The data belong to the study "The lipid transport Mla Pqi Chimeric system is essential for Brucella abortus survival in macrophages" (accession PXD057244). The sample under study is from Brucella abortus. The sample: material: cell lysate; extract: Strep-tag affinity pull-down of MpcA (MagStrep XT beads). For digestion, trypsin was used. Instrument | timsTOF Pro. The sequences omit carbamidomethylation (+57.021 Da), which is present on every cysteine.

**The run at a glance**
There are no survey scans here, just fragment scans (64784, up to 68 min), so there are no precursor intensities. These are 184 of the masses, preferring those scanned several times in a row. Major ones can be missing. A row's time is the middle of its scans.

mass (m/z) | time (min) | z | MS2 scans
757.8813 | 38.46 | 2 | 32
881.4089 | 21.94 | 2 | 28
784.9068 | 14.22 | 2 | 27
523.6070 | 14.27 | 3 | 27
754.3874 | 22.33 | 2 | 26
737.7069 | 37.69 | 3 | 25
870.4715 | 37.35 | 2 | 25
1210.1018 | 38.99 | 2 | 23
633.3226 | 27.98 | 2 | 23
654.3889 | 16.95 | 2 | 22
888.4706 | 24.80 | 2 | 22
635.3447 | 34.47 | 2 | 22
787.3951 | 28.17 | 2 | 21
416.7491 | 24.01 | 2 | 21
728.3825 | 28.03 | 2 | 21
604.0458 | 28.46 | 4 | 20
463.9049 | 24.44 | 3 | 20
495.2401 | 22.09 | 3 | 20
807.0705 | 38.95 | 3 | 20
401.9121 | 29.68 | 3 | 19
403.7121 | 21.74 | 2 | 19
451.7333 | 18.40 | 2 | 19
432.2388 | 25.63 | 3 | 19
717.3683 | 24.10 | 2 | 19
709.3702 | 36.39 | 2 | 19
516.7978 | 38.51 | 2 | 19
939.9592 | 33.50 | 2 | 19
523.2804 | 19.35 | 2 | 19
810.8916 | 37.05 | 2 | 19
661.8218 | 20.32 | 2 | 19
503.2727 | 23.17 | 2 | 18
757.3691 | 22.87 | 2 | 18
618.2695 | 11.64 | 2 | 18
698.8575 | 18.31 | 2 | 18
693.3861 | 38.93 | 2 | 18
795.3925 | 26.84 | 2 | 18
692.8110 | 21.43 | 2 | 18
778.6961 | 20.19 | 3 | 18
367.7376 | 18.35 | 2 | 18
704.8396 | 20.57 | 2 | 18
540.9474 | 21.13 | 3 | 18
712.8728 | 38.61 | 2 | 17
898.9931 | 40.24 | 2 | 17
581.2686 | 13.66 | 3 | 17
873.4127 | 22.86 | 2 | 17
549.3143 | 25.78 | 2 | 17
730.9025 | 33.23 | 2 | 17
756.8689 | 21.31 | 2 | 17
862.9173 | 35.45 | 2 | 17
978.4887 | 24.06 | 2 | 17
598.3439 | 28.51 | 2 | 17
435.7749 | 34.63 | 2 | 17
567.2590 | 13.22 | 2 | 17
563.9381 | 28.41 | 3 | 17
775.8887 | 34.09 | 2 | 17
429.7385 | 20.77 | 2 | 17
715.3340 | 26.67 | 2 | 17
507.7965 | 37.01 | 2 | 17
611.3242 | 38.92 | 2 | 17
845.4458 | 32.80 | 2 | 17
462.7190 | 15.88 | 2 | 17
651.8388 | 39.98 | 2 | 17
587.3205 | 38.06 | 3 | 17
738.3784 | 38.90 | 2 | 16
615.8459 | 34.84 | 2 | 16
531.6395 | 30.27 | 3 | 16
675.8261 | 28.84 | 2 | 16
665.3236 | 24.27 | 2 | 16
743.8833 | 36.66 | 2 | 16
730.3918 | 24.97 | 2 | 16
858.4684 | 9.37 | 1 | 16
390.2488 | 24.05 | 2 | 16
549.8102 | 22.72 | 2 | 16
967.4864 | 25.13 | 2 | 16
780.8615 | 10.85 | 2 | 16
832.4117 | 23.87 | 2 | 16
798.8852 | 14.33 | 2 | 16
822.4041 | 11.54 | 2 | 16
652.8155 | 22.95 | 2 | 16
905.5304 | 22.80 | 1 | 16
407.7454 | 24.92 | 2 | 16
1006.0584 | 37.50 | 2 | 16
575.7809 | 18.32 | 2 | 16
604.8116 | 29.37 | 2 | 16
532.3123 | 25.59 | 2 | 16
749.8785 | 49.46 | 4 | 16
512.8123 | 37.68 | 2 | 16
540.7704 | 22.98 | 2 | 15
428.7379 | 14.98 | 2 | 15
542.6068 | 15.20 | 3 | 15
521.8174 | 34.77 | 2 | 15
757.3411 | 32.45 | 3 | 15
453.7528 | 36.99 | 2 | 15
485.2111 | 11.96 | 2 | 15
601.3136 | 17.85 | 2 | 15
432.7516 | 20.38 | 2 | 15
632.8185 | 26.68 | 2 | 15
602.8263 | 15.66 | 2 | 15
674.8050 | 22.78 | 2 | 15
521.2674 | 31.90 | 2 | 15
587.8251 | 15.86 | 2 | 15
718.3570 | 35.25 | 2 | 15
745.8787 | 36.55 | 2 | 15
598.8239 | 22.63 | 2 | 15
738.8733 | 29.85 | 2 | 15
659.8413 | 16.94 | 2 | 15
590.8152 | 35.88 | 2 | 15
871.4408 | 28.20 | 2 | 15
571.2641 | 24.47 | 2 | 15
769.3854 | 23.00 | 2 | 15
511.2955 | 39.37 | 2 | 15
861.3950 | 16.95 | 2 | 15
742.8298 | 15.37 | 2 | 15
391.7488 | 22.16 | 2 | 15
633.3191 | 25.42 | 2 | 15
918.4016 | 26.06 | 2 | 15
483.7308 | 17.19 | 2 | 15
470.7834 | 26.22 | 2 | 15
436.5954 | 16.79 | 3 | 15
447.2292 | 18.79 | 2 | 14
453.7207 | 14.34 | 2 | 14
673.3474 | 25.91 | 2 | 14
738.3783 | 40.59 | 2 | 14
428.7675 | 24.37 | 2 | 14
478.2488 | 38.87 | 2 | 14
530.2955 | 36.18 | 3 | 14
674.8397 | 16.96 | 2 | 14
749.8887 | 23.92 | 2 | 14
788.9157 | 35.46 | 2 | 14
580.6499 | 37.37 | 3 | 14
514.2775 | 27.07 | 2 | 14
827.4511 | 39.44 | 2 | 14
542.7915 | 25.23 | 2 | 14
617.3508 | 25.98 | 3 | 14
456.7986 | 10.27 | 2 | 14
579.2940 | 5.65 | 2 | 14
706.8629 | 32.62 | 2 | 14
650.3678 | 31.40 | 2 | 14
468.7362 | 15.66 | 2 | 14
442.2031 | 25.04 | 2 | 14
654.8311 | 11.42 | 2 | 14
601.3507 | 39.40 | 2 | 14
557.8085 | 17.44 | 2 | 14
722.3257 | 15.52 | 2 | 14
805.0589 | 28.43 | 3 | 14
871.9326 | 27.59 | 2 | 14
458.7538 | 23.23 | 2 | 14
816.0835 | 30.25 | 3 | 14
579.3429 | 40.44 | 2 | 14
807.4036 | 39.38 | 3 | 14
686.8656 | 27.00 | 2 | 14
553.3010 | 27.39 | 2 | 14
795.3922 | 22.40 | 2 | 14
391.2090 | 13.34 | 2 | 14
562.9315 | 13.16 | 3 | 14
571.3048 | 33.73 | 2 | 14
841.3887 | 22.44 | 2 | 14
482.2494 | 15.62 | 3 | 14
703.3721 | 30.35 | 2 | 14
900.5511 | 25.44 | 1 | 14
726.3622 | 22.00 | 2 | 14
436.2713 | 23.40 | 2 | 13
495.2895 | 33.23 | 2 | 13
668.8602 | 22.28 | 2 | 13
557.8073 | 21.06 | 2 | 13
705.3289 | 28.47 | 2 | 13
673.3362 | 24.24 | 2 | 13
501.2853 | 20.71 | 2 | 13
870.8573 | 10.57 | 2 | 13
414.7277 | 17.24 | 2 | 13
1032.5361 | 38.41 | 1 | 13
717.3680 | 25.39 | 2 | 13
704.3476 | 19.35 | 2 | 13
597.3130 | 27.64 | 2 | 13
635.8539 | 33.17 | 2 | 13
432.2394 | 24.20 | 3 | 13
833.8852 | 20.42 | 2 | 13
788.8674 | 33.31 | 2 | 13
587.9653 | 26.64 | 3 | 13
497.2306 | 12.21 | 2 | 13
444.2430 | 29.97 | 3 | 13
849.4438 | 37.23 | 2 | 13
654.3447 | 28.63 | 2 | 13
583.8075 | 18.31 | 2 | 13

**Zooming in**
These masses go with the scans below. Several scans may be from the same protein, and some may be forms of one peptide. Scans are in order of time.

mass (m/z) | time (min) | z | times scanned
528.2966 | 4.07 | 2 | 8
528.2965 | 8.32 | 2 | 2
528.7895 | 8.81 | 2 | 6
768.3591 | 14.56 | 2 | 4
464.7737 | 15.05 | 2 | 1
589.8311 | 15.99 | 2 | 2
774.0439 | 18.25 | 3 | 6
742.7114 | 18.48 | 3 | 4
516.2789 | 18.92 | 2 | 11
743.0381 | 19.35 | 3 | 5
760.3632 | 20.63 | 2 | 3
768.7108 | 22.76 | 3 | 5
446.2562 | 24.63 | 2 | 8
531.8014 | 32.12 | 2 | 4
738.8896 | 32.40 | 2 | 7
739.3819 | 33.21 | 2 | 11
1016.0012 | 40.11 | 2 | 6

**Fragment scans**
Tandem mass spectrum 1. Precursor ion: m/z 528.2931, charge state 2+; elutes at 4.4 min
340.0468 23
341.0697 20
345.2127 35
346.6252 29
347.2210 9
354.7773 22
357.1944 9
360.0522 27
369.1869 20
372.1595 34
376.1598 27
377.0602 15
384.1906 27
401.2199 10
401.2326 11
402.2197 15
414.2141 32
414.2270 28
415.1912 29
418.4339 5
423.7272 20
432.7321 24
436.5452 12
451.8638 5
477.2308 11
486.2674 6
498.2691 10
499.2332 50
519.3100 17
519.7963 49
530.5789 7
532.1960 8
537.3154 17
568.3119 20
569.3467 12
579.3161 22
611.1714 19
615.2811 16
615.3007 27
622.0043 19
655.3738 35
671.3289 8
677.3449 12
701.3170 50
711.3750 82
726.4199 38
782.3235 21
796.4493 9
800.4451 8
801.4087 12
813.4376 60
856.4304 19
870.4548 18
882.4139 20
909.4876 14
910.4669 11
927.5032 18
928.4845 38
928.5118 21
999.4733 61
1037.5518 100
Candidates:
1. KNSAPVNPTK (0.90)
Protein: Peptidase, M23/M37 family (BruAb1_0900, Q57DL9)
Fragment matches: 345.2127 = y3; 655.3738 = y6; 726.4199 = y7; 813.4376 = y8; 927.5032 = y9; 401.2199 = b4; 498.2691 = b5; 711.3750 = b7; 909.4876 = b9; 910.4669 = y9-NH3; 384.1906 = b4-NH3; 579.3161 = b6-H2O; 928.5118 = y9 M+1

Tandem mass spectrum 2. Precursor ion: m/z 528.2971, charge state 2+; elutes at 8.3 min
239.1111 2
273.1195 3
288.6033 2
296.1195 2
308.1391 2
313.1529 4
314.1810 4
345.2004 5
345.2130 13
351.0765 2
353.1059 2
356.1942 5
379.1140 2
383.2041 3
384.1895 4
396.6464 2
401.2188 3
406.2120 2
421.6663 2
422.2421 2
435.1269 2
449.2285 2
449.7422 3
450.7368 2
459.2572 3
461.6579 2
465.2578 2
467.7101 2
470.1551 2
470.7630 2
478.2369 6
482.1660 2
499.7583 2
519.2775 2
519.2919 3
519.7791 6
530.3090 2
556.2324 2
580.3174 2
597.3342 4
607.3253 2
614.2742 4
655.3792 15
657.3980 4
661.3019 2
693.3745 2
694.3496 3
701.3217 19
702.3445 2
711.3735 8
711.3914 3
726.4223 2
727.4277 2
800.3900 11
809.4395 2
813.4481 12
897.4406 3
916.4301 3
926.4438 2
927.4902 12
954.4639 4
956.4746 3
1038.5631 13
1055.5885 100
The same precursor as scan 1, but 4 min later. Recurring here: that scan's b4, b7, y3, y6, y7, y8 and y9.
Candidates:
1. KNSAPVNPTK (0.99)
Protein: Peptidase, M23/M37 family (BruAb1_0900, Q57DL9)
Fragment matches: 345.2130 = y3; 459.2572 = y4; 655.3792 = y6; 726.4223 = y7; 813.4481 = y8; 927.4902 = y9; 401.2188 = b4; 597.3342 = b6; 711.3735 = b7; 356.1942 = b7++; 313.1529 = b3-NH3; 383.2041 = b4-H2O; 384.1895 = b4-NH3; 580.3174 = b6-NH3; 693.3745 = b7-H2O; 694.3496 = b7-NH3; 519.2919 = parent-H2O++; 519.7791 = parent-NH3++; 1055.5885 = parent; 273.1195 = int(NSA)
Further peaks fit a co-eluting peptide: VGPVSNTDHK (2+, m/z 527.27): 701.3217 = y6; 800.3900 = y7; 897.4406 = y8; 954.4639 = y9

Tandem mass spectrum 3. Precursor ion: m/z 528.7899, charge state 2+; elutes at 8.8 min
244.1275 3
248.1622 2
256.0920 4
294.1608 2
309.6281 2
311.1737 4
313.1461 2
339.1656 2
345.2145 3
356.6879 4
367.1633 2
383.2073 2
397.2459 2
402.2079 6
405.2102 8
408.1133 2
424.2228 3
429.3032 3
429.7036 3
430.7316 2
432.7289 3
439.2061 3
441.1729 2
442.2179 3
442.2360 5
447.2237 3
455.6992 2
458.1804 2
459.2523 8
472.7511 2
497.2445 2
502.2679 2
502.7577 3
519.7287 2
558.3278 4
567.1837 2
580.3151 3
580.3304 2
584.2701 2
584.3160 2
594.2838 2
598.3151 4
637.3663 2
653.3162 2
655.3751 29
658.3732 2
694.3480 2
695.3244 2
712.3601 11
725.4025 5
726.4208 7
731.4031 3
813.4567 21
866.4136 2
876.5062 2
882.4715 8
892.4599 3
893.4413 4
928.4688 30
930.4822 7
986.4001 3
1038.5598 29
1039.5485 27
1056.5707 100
Against scan 2, this peptide measures about 0.99 Da heavier. Recurring here: scan 2's y3, y4, y6, y7 and y8. Moved by the same mass, divided by the ion's charge: scan 2's b6 to 598.3151, b7 to 712.3601, b7++ to 356.6879, y9 to 928.4688.
Candidates:
1. KN(deam)SAPVNPTK (0.99)
Protein: Peptidase, M23/M37 family (BruAb1_0900, Q57DL9)
Fragment matches: 248.1622 = y2; 345.2145 = y3; 459.2523 = y4; 558.3278 = y5; 655.3751 = y6; 726.4208 = y7; 813.4567 = y8; 928.4688 = y9; 244.1275 = b2; 598.3151 = b6; 712.3601 = b7; 356.6879 = b7++; 405.2102 = b8++; 442.2360 = y4-NH3; 637.3663 = y6-H2O; 313.1461 = b3-H2O; 580.3151 = b6-H2O; 694.3480 = b7-H2O; 695.3244 = b7-NH3; 892.4599 = b9-H2O; 893.4413 = b9-NH3; 447.2237 = b9-NH3++; 1056.5707 = parent

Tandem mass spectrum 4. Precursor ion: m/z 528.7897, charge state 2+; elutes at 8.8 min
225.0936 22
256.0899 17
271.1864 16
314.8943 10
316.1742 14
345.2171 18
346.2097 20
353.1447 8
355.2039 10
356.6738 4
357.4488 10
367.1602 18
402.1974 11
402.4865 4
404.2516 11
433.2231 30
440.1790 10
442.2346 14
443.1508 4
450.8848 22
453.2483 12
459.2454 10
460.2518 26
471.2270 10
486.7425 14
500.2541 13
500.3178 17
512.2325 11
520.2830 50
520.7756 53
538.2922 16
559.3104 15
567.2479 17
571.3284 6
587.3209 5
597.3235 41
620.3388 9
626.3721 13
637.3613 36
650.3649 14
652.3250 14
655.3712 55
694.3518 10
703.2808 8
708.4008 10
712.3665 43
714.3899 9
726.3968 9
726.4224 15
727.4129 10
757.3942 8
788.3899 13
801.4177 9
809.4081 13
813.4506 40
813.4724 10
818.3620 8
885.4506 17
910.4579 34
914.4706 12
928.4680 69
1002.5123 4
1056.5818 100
Same precursor as scan 3 and at about the same time. Recurring here: scan 3's b7, y3, y6, y7, y8 and y9.
Candidates:
1. KN(deam)SAPVNPTK (0.99)
Protein: Peptidase, M23/M37 family (BruAb1_0900, Q57DL9)
Fragment matches: 345.2171 = y3; 655.3712 = y6; 726.4224 = y7; 813.4506 = y8; 928.4680 = y9; 402.1974 = b4; 712.3665 = b7; 809.4081 = b8; 910.4579 = b9; 442.2346 = y4-NH3; 637.3613 = y6-H2O; 708.4008 = y7-H2O; 355.2039 = y7-NH3++; 694.3518 = b7-H2O; 520.2830 = parent-NH3++

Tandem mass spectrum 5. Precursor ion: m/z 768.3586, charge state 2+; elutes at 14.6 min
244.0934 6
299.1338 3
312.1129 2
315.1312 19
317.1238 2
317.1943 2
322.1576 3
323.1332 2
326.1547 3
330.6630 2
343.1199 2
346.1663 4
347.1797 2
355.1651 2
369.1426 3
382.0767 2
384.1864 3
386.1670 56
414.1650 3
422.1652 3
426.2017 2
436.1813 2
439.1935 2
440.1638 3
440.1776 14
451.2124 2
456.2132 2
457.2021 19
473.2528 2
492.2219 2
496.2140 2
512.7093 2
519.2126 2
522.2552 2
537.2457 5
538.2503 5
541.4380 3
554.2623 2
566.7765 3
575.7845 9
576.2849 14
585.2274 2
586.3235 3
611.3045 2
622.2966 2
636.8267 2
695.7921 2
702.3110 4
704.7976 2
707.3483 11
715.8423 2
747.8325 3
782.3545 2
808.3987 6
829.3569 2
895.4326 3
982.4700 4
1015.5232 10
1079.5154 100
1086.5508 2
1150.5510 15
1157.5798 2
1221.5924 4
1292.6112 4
Candidates:
1. DQAAAPSSTGISQM(ox)R (0.99)
Protein: Peptidase, M23/M37 family (BruAb1_0900, Q57DL9)
Fragment matches: 322.1576 = y2; 537.2457 = y4; 707.3483 = y6; 808.3987 = y7; 895.4326 = y8; 982.4700 = y9; 1079.5154 = y10; 1150.5510 = y11; 575.7845 = y11++; 1221.5924 = y12; 611.3045 = y12++; 1292.6112 = y13; 244.0934 = b2; 315.1312 = b3; 386.1670 = b4; 457.2021 = b5; 554.2623 = b6; 829.3569 = b9; 1015.5232 = y10-CH4SO; 1086.5508 = y11-CH4SO; 566.7765 = y11-H2O++; 369.1426 = b4-NH3; 439.1935 = b5-H2O; 440.1776 = b5-NH3

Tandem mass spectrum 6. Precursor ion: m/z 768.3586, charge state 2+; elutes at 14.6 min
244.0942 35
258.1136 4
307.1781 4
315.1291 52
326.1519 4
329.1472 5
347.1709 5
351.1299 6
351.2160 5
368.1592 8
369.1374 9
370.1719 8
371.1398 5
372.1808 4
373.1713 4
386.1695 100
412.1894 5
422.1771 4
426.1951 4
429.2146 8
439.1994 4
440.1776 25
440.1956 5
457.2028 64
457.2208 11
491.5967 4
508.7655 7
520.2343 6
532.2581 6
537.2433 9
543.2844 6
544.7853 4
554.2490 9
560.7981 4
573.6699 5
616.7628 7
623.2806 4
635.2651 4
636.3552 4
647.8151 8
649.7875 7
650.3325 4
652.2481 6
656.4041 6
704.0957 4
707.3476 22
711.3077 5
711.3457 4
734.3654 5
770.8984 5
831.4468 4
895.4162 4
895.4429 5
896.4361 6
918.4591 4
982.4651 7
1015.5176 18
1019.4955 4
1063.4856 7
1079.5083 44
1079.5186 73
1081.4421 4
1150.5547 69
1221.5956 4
Same precursor as scan 5 and at about the same time. Shared peaks include that scan's b6, y4, y6, y8, y9, y10, y11 and y12.
Candidates:
1. DQAAAPSSTGISQM(ox)R (0.99)
Protein: Peptidase, M23/M37 family (BruAb1_0900, Q57DL9)
Fragment matches: 537.2433 = y4; 650.3325 = y5; 707.3476 = y6; 895.4429 = y8; 982.4651 = y9; 1079.5186 = y10; 1150.5547 = y11; 1221.5956 = y12; 244.0942 = b2; 315.1291 = b3; 386.1695 = b4; 457.2028 = b5; 554.2490 = b6; 1015.5176 = y10-CH4SO; 368.1592 = b4-H2O; 369.1374 = b4-NH3; 439.1994 = b5-H2O; 440.1776 = b5-NH3; 623.2806 = b7-H2O; 711.3077 = b8-NH3; 373.1713 = int(PSST)

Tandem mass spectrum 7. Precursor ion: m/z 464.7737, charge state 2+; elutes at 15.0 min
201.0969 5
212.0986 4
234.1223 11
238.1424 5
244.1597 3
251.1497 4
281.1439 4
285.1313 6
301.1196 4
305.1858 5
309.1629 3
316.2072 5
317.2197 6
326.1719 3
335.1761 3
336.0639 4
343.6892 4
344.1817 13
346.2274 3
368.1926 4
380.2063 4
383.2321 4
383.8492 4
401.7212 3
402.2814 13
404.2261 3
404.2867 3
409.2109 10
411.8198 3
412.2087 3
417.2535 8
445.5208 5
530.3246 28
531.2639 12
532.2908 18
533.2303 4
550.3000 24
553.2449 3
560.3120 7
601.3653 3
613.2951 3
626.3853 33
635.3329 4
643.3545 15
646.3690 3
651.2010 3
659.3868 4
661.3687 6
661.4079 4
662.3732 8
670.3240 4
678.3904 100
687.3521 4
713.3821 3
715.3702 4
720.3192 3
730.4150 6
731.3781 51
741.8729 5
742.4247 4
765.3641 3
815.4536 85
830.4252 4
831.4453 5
Candidates:
1. LHFEVRK (0.70)
2. another sequence or form (0.30)
Protein: Peptidase, M23/M37 family (BruAb1_0900, Q57DL9), if the peptide is right
Fragment matches: 402.2814 = y3; 678.3904 = y5; 815.4536 = y6; 251.1497 = b2; 661.3687 = y5-NH3; 380.2063 = b3-H2O; 532.2908 = int(FEVR)

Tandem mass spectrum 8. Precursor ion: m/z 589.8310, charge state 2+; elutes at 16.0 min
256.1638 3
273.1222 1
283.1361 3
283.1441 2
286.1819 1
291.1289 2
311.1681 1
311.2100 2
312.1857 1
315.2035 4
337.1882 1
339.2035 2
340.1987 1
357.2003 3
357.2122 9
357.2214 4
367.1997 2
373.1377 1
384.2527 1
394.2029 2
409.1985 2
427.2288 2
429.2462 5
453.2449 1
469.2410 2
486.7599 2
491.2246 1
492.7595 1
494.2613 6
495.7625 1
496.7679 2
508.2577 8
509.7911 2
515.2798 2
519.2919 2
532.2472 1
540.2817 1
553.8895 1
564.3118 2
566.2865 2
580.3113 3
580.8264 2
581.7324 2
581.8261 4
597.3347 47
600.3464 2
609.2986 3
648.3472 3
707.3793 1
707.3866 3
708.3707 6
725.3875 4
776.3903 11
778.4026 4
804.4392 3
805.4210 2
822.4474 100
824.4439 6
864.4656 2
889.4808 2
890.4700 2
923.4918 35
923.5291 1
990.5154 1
Candidates:
1. AAITPQPANPAK (0.99)
Protein: Peptidase, M23/M37 family (BruAb1_0900, Q57DL9)
Fragment matches: 315.2035 = y3; 429.2462 = y4; 597.3347 = y6; 725.3875 = y7; 822.4474 = y8; 923.4918 = y9; 256.1638 = b3; 357.2122 = b4; 864.4656 = b9; 580.3113 = y6-NH3; 708.3707 = y7-NH3; 805.4210 = y8-NH3; 453.2449 = y9-H2O++; 509.7911 = y10-H2O++; 339.2035 = b4-H2O; 564.3118 = b6-H2O; 580.8264 = parent-H2O++

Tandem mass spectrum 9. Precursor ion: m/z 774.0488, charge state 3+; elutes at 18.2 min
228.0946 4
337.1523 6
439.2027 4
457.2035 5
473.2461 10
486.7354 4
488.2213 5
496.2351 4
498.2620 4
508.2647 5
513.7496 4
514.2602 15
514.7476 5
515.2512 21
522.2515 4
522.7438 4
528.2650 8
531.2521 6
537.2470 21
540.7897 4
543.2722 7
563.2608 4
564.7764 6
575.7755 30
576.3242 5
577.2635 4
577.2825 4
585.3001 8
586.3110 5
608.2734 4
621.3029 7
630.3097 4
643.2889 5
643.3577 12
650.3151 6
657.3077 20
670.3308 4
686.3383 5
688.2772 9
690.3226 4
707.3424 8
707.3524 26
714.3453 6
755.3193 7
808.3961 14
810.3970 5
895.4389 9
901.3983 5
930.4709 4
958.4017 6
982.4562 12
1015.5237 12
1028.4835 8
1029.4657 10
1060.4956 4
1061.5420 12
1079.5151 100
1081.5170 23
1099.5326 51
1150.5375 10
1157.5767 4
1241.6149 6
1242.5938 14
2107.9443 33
Compared with scan 5, this peptide measures about 784.42 Da heavier. The peaks in common include that scan's y4, y6, y7, y8, y9, y10, y11 and y11++. Shifted by that mass: that scan's b3 to 1099.5326 (b10 here), b5 to 1241.6149 (b12 here).
Candidates:
1. VIEDAEKDQAAAPSSTGISQM(ox)R (0.90)
Protein: Peptidase, M23/M37 family (BruAb1_0900, Q57DL9)
Fragment matches: 537.2470 = y4; 707.3524 = y6; 808.3961 = y7; 895.4389 = y8; 982.4562 = y9; 1079.5151 = y10; 1150.5375 = y11; 575.7755 = y11++; 2107.9443 = y20; 528.2650 = b5; 657.3077 = b6; 1028.4835 = b9; 514.7476 = b9++; 1099.5326 = b10; 1241.6149 = b12; 621.3029 = b12++; 473.2461 = y4-CH4SO; 690.3226 = y6-NH3; 531.2521 = y10-H2O++; 1081.5170 = b10-H2O; 577.2635 = b11-NH3++; 543.2722 = int(PSSTGI)

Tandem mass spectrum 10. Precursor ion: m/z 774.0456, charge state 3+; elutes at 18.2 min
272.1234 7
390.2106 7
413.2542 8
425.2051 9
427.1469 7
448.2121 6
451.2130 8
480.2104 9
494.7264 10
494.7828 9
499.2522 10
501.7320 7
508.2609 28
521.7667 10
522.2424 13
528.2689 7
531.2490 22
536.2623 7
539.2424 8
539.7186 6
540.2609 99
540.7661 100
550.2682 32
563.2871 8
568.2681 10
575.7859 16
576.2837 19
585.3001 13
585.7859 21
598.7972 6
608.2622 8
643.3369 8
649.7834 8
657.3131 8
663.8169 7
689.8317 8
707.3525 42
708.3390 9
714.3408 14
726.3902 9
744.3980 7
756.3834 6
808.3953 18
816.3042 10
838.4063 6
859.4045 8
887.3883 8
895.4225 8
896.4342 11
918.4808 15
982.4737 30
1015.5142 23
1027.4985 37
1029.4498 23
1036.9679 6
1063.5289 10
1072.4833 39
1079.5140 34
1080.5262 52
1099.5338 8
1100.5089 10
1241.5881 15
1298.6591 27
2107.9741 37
Same precursor as scan 9 and at about the same time. Shared peaks include scan 9's b12, y6, y7, y8, y9, y10, y11++ and y20.
Candidates:
1. VIEDAEKDQAAAPSSTGISQM(ox)R (0.90)
Protein: Peptidase, M23/M37 family (BruAb1_0900, Q57DL9)
Fragment matches: 707.3525 = y6; 808.3953 = y7; 895.4225 = y8; 448.2121 = y8++; 982.4737 = y9; 1079.5140 = y10; 540.2609 = y10++; 575.7859 = y11++; 2107.9741 = y20; 528.2689 = b5; 657.3131 = b6; 1099.5338 = b10; 550.2682 = b10++; 585.7859 = b11++; 1241.5881 = b12; 744.3980 = y7-CH4SO; 1015.5142 = y10-CH4SO; 508.2609 = y10-CH4SO++; 531.2490 = y10-H2O++; 272.1234 = int(PSS); 540.7661 = y10++ M+1; 576.2837 = y11++ M+1

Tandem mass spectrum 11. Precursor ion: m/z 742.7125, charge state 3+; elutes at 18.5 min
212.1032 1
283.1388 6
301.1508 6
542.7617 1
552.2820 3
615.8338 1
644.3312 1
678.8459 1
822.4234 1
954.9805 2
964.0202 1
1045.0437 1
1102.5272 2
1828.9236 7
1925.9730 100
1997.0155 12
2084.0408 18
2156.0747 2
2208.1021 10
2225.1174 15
Candidates:
1. AASAPANGGAEVKPYTPPQASNK (0.90)
Protein: Peptidase, M23/M37 family (BruAb1_0900, Q57DL9)
Fragment matches: 644.3312 = y6; 615.8338 = y11++; 822.4234 = y16++; 1828.9236 = y18; 1925.9730 = y19; 1997.0155 = y20; 2084.0408 = y21; 301.1508 = b4; 954.9805 = y19-NH3++; 212.1032 = b3-H2O; 283.1388 = b4-H2O

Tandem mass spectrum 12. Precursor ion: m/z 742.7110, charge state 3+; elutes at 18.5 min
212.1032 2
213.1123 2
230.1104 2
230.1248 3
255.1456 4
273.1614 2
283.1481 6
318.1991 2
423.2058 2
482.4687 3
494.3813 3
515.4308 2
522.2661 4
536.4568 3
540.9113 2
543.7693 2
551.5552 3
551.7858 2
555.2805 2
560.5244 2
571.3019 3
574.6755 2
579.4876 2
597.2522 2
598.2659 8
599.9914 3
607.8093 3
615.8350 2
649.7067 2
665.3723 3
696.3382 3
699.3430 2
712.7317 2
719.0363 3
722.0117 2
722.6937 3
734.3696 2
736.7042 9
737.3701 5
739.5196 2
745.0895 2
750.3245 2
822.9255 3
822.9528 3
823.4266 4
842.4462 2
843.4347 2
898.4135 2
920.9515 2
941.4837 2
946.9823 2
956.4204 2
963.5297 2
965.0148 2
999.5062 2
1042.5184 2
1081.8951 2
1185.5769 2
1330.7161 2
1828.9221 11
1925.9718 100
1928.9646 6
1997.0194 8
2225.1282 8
The same precursor as scan 11 and at about the same time. Recurring here: scan 11's y11++, y18, y19 and y20.
Candidates:
1. AASAPANGGAEVKPYTPPQASNK (0.90)
Protein: Peptidase, M23/M37 family (BruAb1_0900, Q57DL9)
Fragment matches: 842.4462 = y8; 551.7858 = y10++; 615.8350 = y11++; 665.3723 = y12++; 1828.9221 = y18; 1925.9718 = y19; 1997.0194 = y20; 1042.5184 = y21++; 719.0363 = y22+++; 230.1104 = b3; 212.1032 = b3-H2O; 734.3696 = b16-H2O++; 736.7042 = parent-H2O+++

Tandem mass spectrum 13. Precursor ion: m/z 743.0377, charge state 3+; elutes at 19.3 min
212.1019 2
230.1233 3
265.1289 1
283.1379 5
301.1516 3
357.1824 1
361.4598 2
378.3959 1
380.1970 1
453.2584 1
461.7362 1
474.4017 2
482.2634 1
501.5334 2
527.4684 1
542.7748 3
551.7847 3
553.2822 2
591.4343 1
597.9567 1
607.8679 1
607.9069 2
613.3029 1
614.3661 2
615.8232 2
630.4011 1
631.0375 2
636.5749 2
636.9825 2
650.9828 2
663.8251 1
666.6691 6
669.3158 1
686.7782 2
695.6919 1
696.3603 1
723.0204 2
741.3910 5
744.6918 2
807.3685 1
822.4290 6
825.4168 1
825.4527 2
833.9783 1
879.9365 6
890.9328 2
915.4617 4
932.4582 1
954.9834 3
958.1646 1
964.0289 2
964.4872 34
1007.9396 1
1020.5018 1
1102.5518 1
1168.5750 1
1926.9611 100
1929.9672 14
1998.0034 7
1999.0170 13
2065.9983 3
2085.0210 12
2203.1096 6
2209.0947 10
Relative to scan 11, the neutral mass is about 0.98 Da heavier. The peaks in common include scan 11's b4, y11++ and y16++. Shifted by that mass: that scan's y19 to 1926.9611, y20 to 1998.0034, y21 to 2085.0210.
Candidates:
1. AASAPAN(deam)GGAEVKPYTPPQASNK (0.90)
Protein: Peptidase, M23/M37 family (BruAb1_0900, Q57DL9)
Fragment matches: 741.3910 = y7; 1102.5518 = y10; 551.7847 = y10++; 615.8232 = y11++; 822.4290 = y16++; 879.9365 = y17++; 915.4617 = y18++; 1926.9611 = y19; 1998.0034 = y20; 666.6691 = y20+++; 2085.0210 = y21; 301.1516 = b4; 825.4168 = y8-NH3; 542.7748 = y10-H2O++; 954.9834 = y19-H2O++; 212.1019 = b3-H2O; 283.1379 = b4-H2O; 380.1970 = b5-H2O; 1999.0170 = y20 M+1

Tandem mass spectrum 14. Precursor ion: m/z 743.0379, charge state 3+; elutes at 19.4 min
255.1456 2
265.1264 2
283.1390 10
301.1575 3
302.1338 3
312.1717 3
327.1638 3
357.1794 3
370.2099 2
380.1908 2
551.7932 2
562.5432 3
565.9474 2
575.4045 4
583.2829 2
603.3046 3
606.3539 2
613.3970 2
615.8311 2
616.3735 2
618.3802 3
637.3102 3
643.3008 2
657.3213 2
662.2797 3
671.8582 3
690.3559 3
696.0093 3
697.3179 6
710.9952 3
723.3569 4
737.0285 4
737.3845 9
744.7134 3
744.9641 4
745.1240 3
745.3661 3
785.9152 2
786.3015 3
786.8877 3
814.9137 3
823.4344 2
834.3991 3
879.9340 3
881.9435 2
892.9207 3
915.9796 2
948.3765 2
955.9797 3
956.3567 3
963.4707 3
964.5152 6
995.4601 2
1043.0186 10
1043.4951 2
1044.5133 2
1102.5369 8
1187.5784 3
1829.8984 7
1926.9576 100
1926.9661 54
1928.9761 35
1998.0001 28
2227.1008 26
Same neutral mass and time as scan 13, whose b4, y10, y10++, y11++, y17++, y19 and y20 recur. So this is probably the same peptide, though this scan can't settle it alone.
Candidates: unidentified

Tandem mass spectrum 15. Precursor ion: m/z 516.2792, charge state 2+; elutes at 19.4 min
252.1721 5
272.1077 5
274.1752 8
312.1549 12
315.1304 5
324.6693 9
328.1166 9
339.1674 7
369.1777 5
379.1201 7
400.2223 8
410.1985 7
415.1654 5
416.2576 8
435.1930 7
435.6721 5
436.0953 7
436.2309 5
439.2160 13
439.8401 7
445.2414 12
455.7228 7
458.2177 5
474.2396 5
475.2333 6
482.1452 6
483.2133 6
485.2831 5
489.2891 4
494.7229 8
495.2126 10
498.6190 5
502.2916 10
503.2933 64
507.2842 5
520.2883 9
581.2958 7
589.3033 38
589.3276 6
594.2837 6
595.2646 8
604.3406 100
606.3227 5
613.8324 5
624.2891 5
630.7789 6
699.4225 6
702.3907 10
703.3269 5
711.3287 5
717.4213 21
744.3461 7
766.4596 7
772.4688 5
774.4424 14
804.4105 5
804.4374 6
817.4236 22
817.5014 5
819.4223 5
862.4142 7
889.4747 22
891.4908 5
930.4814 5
Candidates:
1. AAN(deam)GLTSGAIR (0.99)
Protein: Peptidase, M23/M37 family (BruAb1_0900, Q57DL9)
Fragment matches: 416.2576 = y4; 503.2933 = y5; 604.3406 = y6; 717.4213 = y7; 774.4424 = y8; 889.4747 = y9; 445.2414 = y9++; 315.1304 = b4; 744.3461 = b9; 485.2831 = y5-H2O; 699.4225 = y7-H2O; 436.2309 = y9-H2O++; 410.1985 = b5-H2O

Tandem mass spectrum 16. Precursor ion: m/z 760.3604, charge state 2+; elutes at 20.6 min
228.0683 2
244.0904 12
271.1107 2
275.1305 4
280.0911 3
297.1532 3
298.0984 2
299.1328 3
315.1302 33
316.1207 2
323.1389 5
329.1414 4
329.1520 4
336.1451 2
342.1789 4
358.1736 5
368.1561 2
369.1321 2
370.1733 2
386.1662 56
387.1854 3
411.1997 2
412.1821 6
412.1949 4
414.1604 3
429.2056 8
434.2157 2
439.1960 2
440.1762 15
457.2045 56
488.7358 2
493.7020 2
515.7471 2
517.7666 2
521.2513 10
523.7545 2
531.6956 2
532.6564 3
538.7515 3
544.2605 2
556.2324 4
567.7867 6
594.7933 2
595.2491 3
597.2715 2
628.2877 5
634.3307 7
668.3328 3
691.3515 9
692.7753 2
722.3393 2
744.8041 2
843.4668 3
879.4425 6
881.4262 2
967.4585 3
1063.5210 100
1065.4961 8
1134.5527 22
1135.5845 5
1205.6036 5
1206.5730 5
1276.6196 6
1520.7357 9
Relative to scan 5, the neutral mass is about 16.00 Da lighter. Shared peaks include that scan's b2, b3, b4 and b5. Shifted by that mass: that scan's y4 to 521.2513, y6 to 691.3515, y8 to 879.4425, y10 to 1063.5210, y11 to 1134.5527.
Candidates:
1. DQAAAPSSTGISQMR (0.99)
Protein: Peptidase, M23/M37 family (BruAb1_0900, Q57DL9)
Fragment matches: 434.2157 = y3; 521.2513 = y4; 634.3307 = y5; 691.3515 = y6; 879.4425 = y8; 1063.5210 = y10; 1134.5527 = y11; 567.7867 = y11++; 1205.6036 = y12; 1276.6196 = y13; 244.0904 = b2; 315.1302 = b3; 386.1662 = b4; 457.2045 = b5; 523.7545 = y10-NH3++; 594.7933 = y12-NH3++; 298.0984 = b3-NH3; 368.1561 = b4-H2O; 439.1960 = b5-H2O; 440.1762 = b5-NH3; 358.1736 = a4; 429.2056 = a5; 342.1789 = int(QAAA)

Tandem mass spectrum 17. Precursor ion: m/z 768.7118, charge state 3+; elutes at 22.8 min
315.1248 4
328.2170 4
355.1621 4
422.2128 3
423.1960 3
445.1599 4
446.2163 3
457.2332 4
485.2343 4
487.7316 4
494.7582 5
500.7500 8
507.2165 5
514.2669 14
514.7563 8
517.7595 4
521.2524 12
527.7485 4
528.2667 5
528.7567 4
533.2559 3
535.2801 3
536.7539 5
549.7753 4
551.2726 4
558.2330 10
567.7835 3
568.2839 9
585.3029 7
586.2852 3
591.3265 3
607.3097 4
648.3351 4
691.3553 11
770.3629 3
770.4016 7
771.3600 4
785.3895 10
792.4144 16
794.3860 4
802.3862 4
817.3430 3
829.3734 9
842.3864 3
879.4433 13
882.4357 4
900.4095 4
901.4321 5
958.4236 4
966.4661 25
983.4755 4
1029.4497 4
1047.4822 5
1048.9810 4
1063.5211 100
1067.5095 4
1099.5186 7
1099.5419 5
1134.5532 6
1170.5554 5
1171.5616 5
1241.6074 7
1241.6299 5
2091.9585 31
Against scan 10, the neutral mass is about 16.00 Da lighter. The peaks in common include that scan's b5, b10 and b12. Shifted by that mass, divided by the ion's charge: that scan's y6 to 691.3553, y9 to 966.4661, y10 to 1063.5211, y11++ to 567.7835, y20 to 2091.9585.
Candidates:
1. VIEDAEKDQAAAPSSTGISQMR (0.99)
Protein: Peptidase, M23/M37 family (BruAb1_0900, Q57DL9)
Fragment matches: 521.2524 = y4; 691.3553 = y6; 792.4144 = y7; 879.4433 = y8; 966.4661 = y9; 1063.5211 = y10; 1134.5532 = y11; 567.7835 = y11++; 2091.9585 = y20; 457.2332 = b4; 528.2667 = b5; 785.3895 = b7; 514.7563 = b9++; 1099.5186 = b10; 1170.5554 = b11; 1241.6074 = b12; 882.4357 = b8-H2O; 445.1599 = int(EDAE); 1171.5616 = b11 M+1

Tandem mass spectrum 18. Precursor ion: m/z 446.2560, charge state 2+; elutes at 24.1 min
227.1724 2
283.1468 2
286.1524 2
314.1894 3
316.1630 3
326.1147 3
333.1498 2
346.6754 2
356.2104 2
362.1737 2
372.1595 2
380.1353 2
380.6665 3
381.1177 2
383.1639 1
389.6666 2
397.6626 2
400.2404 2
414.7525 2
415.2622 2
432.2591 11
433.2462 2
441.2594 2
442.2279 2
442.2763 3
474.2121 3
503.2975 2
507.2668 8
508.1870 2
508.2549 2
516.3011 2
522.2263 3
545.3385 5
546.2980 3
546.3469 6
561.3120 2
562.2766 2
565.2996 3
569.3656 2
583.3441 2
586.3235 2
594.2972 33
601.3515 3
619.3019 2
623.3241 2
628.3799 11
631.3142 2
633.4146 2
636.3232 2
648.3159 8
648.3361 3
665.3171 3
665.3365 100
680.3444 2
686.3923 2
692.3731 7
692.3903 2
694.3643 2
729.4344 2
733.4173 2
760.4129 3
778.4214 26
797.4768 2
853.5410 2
Candidates:
1. ILASFGQR (0.99)
Protein: Peptidase, M23/M37 family (BruAb1_0900, Q57DL9)
Fragment matches: 507.2668 = y4; 594.2972 = y5; 665.3365 = y6; 778.4214 = y7; 227.1724 = b2; 286.1524 = y2-NH3; 648.3159 = y6-NH3; 760.4129 = y7-H2O

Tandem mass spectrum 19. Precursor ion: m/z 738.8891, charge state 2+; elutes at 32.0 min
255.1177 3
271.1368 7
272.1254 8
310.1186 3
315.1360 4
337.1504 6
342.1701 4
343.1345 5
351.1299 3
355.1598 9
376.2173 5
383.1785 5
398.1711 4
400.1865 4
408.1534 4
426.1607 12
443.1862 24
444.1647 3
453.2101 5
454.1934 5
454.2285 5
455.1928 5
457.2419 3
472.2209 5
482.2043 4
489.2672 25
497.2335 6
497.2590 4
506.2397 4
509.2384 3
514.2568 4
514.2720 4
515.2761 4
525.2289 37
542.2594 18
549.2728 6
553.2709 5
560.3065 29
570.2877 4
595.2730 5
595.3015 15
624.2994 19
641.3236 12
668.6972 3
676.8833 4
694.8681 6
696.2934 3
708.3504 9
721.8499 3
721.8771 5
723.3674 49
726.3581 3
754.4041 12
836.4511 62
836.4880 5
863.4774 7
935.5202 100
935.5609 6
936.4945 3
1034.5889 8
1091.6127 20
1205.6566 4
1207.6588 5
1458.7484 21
Candidates:
1. AAENGVVIYAGDGLK (0.99)
Protein: Peptidase, M23/M37 family (BruAb1_0900, Q57DL9)
Fragment matches: 489.2672 = y5; 560.3065 = y6; 723.3674 = y7; 836.4511 = y8; 935.5202 = y9; 1034.5889 = y10; 1091.6127 = y11; 1205.6566 = y12; 272.1254 = b3; 443.1862 = b5; 542.2594 = b6; 641.3236 = b7; 754.4041 = b8; 694.8681 = y14-NH3++; 426.1607 = b5-NH3; 525.2289 = b6-NH3; 624.2994 = b7-NH3

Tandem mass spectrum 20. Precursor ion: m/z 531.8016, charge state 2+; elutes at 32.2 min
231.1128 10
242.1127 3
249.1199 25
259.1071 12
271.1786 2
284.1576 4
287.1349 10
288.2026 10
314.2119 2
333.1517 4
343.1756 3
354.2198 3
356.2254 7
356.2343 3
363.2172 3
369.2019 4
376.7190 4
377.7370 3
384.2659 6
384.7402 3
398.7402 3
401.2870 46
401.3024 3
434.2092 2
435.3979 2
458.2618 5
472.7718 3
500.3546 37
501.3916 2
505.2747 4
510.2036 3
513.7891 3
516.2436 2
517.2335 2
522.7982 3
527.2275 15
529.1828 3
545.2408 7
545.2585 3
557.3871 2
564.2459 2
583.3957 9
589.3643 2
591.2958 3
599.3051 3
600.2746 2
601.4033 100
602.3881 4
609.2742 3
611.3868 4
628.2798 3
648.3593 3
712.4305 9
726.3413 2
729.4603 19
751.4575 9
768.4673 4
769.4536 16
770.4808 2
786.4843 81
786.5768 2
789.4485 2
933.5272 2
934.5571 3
Candidates:
1. EFGQTVLIR (0.99)
Protein: Peptidase, M23/M37 family (BruAb1_0900, Q57DL9)
Fragment matches: 288.2026 = y2; 401.2870 = y3; 500.3546 = y4; 601.4033 = y5; 729.4603 = y6; 786.4843 = y7; 271.1786 = y2-NH3; 583.3957 = y5-H2O; 712.4305 = y6-NH3; 356.2254 = y6-H2O++; 768.4673 = y7-H2O; 769.4536 = y7-NH3; 384.7402 = y7-H2O++; 259.1071 = b2-H2O; 545.2408 = b5-H2O; 249.1199 = a2; 522.7982 = parent-H2O++; 287.1349 = int(GQT)

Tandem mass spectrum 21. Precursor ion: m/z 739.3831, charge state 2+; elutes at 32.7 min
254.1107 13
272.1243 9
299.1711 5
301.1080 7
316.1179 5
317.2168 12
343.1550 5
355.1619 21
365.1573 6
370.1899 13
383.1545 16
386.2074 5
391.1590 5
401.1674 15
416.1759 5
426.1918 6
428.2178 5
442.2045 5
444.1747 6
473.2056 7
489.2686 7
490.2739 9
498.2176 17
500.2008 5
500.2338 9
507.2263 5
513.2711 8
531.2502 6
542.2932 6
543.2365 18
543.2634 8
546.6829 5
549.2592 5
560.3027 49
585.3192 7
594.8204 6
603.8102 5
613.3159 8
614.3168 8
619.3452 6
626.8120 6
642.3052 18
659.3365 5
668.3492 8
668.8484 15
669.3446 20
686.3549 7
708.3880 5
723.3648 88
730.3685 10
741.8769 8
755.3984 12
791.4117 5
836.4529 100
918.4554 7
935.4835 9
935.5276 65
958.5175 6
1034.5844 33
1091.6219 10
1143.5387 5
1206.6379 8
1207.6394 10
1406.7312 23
Compared with scan 19, this peptide measures about 0.99 Da heavier. Shared peaks include that scan's b3, y5, y6, y7, y8, y9, y10 and y11. Moved by the same mass: that scan's b5 to 444.1747, b6 to 543.2365, b7 to 642.3052, b8 to 755.3984, y12 to 1206.6379.
Candidates:
1. AAEN(deam)GVVIYAGDGLK (0.99)
Protein: Peptidase, M23/M37 family (BruAb1_0900, Q57DL9)
Fragment matches: 317.2168 = y3; 489.2686 = y5; 560.3027 = y6; 723.3648 = y7; 836.4529 = y8; 935.5276 = y9; 1034.5844 = y10; 1091.6219 = y11; 1206.6379 = y12; 603.8102 = y12++; 668.3492 = y13++; 1406.7312 = y14; 272.1243 = b3; 444.1747 = b5; 543.2365 = b6; 642.3052 = b7; 755.3984 = b8; 918.4554 = b9; 542.2932 = y6-H2O; 594.8204 = y12-H2O++; 659.3365 = y13-H2O++; 254.1107 = b3-H2O; 1143.5387 = b12-H2O; 416.1759 = a5; 614.3168 = a7; 730.3685 = parent-H2O++; 401.1674 = int(EN(deam)GV); 1207.6394 = y12 M+1

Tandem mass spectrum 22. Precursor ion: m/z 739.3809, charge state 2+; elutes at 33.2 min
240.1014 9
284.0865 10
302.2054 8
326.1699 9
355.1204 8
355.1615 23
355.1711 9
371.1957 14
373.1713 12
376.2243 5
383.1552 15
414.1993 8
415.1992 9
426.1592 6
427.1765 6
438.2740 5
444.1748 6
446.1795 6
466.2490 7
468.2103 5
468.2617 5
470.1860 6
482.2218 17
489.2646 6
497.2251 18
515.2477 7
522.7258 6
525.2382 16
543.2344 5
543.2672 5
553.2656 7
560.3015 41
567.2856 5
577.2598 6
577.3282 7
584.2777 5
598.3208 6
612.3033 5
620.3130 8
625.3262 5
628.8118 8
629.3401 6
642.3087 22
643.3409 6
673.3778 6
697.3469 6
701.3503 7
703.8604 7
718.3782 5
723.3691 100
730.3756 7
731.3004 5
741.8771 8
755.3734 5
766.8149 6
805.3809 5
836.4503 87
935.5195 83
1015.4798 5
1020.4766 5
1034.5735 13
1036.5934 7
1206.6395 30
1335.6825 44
The same precursor as scan 21 and at about the same time. The peaks in common include that scan's b7, y5, y6, y7, y8, y9, y10 and y12.
Candidates:
1. AAEN(deam)GVVIYAGDGLK (0.98)
Protein: Peptidase, M23/M37 family (BruAb1_0900, Q57DL9)
Fragment matches: 489.2646 = y5; 560.3015 = y6; 723.3691 = y7; 836.4503 = y8; 935.5195 = y9; 468.2617 = y9++; 1034.5735 = y10; 1206.6395 = y12; 1335.6825 = y13; 703.8604 = y14++; 444.1748 = b5; 543.2344 = b6; 642.3087 = b7; 543.2672 = y6-NH3; 426.1592 = b5-H2O; 525.2382 = b6-H2O; 515.2477 = a6; 730.3756 = parent-H2O++; 376.2243 = int(VIY)

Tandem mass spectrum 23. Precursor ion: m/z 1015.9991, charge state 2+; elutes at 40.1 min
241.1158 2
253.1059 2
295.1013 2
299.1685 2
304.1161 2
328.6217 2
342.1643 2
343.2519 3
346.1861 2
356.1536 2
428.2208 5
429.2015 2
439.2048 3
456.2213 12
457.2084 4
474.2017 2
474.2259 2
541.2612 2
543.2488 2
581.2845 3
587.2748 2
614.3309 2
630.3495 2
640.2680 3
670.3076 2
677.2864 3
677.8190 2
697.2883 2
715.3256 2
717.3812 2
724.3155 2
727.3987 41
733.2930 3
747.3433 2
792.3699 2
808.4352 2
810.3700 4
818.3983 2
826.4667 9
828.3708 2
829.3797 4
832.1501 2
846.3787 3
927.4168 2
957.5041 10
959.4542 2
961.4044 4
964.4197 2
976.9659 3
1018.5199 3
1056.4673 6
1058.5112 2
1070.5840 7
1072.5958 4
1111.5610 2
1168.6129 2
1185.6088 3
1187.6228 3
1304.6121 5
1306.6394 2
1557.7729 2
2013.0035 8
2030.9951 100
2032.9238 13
Candidates:
1. EGTSVSDGIDIMVPEGTPVK (0.90)
Protein: Peptidase, M23/M37 family (BruAb1_0900, Q57DL9)
Fragment matches: 630.3495 = y6; 727.3987 = y7; 826.4667 = y8; 957.5041 = y9; 1070.5840 = y10; 1185.6088 = y11; 1557.7729 = y15; 474.2259 = b5; 733.2930 = b8; 846.3787 = b9; 961.4044 = b10; 1304.6121 = b13; 1168.6129 = y11-NH3; 543.2488 = b6-H2O; 828.3708 = b9-H2O; 1056.4673 = b11-H2O; 2030.9951 = parent; 457.2084 = int(MVPE)

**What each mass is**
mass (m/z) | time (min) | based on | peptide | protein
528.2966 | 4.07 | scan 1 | KNSAPVNPTK | Peptidase, M23/M37 family (Q57DL9)
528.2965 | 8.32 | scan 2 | KNSAPVNPTK | Peptidase, M23/M37 family (Q57DL9)
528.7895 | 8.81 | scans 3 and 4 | KN(deam)SAPVNPTK | Peptidase, M23/M37 family (Q57DL9)
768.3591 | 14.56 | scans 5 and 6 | DQAAAPSSTGISQM(ox)R | Peptidase, M23/M37 family (Q57DL9)
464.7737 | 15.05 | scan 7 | LHFEVRK (uncertain) | Peptidase, M23/M37 family (Q57DL9), if the peptide is right
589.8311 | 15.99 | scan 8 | AAITPQPANPAK | Peptidase, M23/M37 family (Q57DL9)
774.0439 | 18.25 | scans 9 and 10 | VIEDAEKDQAAAPSSTGISQM(ox)R | Peptidase, M23/M37 family (Q57DL9)
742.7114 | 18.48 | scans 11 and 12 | AASAPANGGAEVKPYTPPQASNK | Peptidase, M23/M37 family (Q57DL9)
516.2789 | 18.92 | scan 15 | AAN(deam)GLTSGAIR | Peptidase, M23/M37 family (Q57DL9)
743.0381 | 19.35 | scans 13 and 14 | AASAPAN(deam)GGAEVKPYTPPQASNK | Peptidase, M23/M37 family (Q57DL9)
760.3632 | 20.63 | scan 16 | DQAAAPSSTGISQMR | Peptidase, M23/M37 family (Q57DL9)
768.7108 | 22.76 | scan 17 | VIEDAEKDQAAAPSSTGISQMR | Peptidase, M23/M37 family (Q57DL9)
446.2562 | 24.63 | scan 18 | ILASFGQR | Peptidase, M23/M37 family (Q57DL9)
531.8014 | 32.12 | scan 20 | EFGQTVLIR | Peptidase, M23/M37 family (Q57DL9)
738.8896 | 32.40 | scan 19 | AAENGVVIYAGDGLK | Peptidase, M23/M37 family (Q57DL9)
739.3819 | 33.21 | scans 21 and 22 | AAEN(deam)GVVIYAGDGLK | Peptidase, M23/M37 family (Q57DL9)
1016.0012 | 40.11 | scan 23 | EGTSVSDGIDIMVPEGTPVK | Peptidase, M23/M37 family (Q57DL9)

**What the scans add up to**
- Scans 1, 2, 3, 4, 5, 6, 8, 9, 10, 11, 12, 13, 15, 16, 17, 18, 19, 20, 21, 22 and 23: 10 peptides of Peptidase, M23/M37 family (BruAb1_0900, Q57DL9). These scans cover residues 222-232, 251-307, 314-365 and 414-423 of its 427 residues. Scan 7 may belong here too.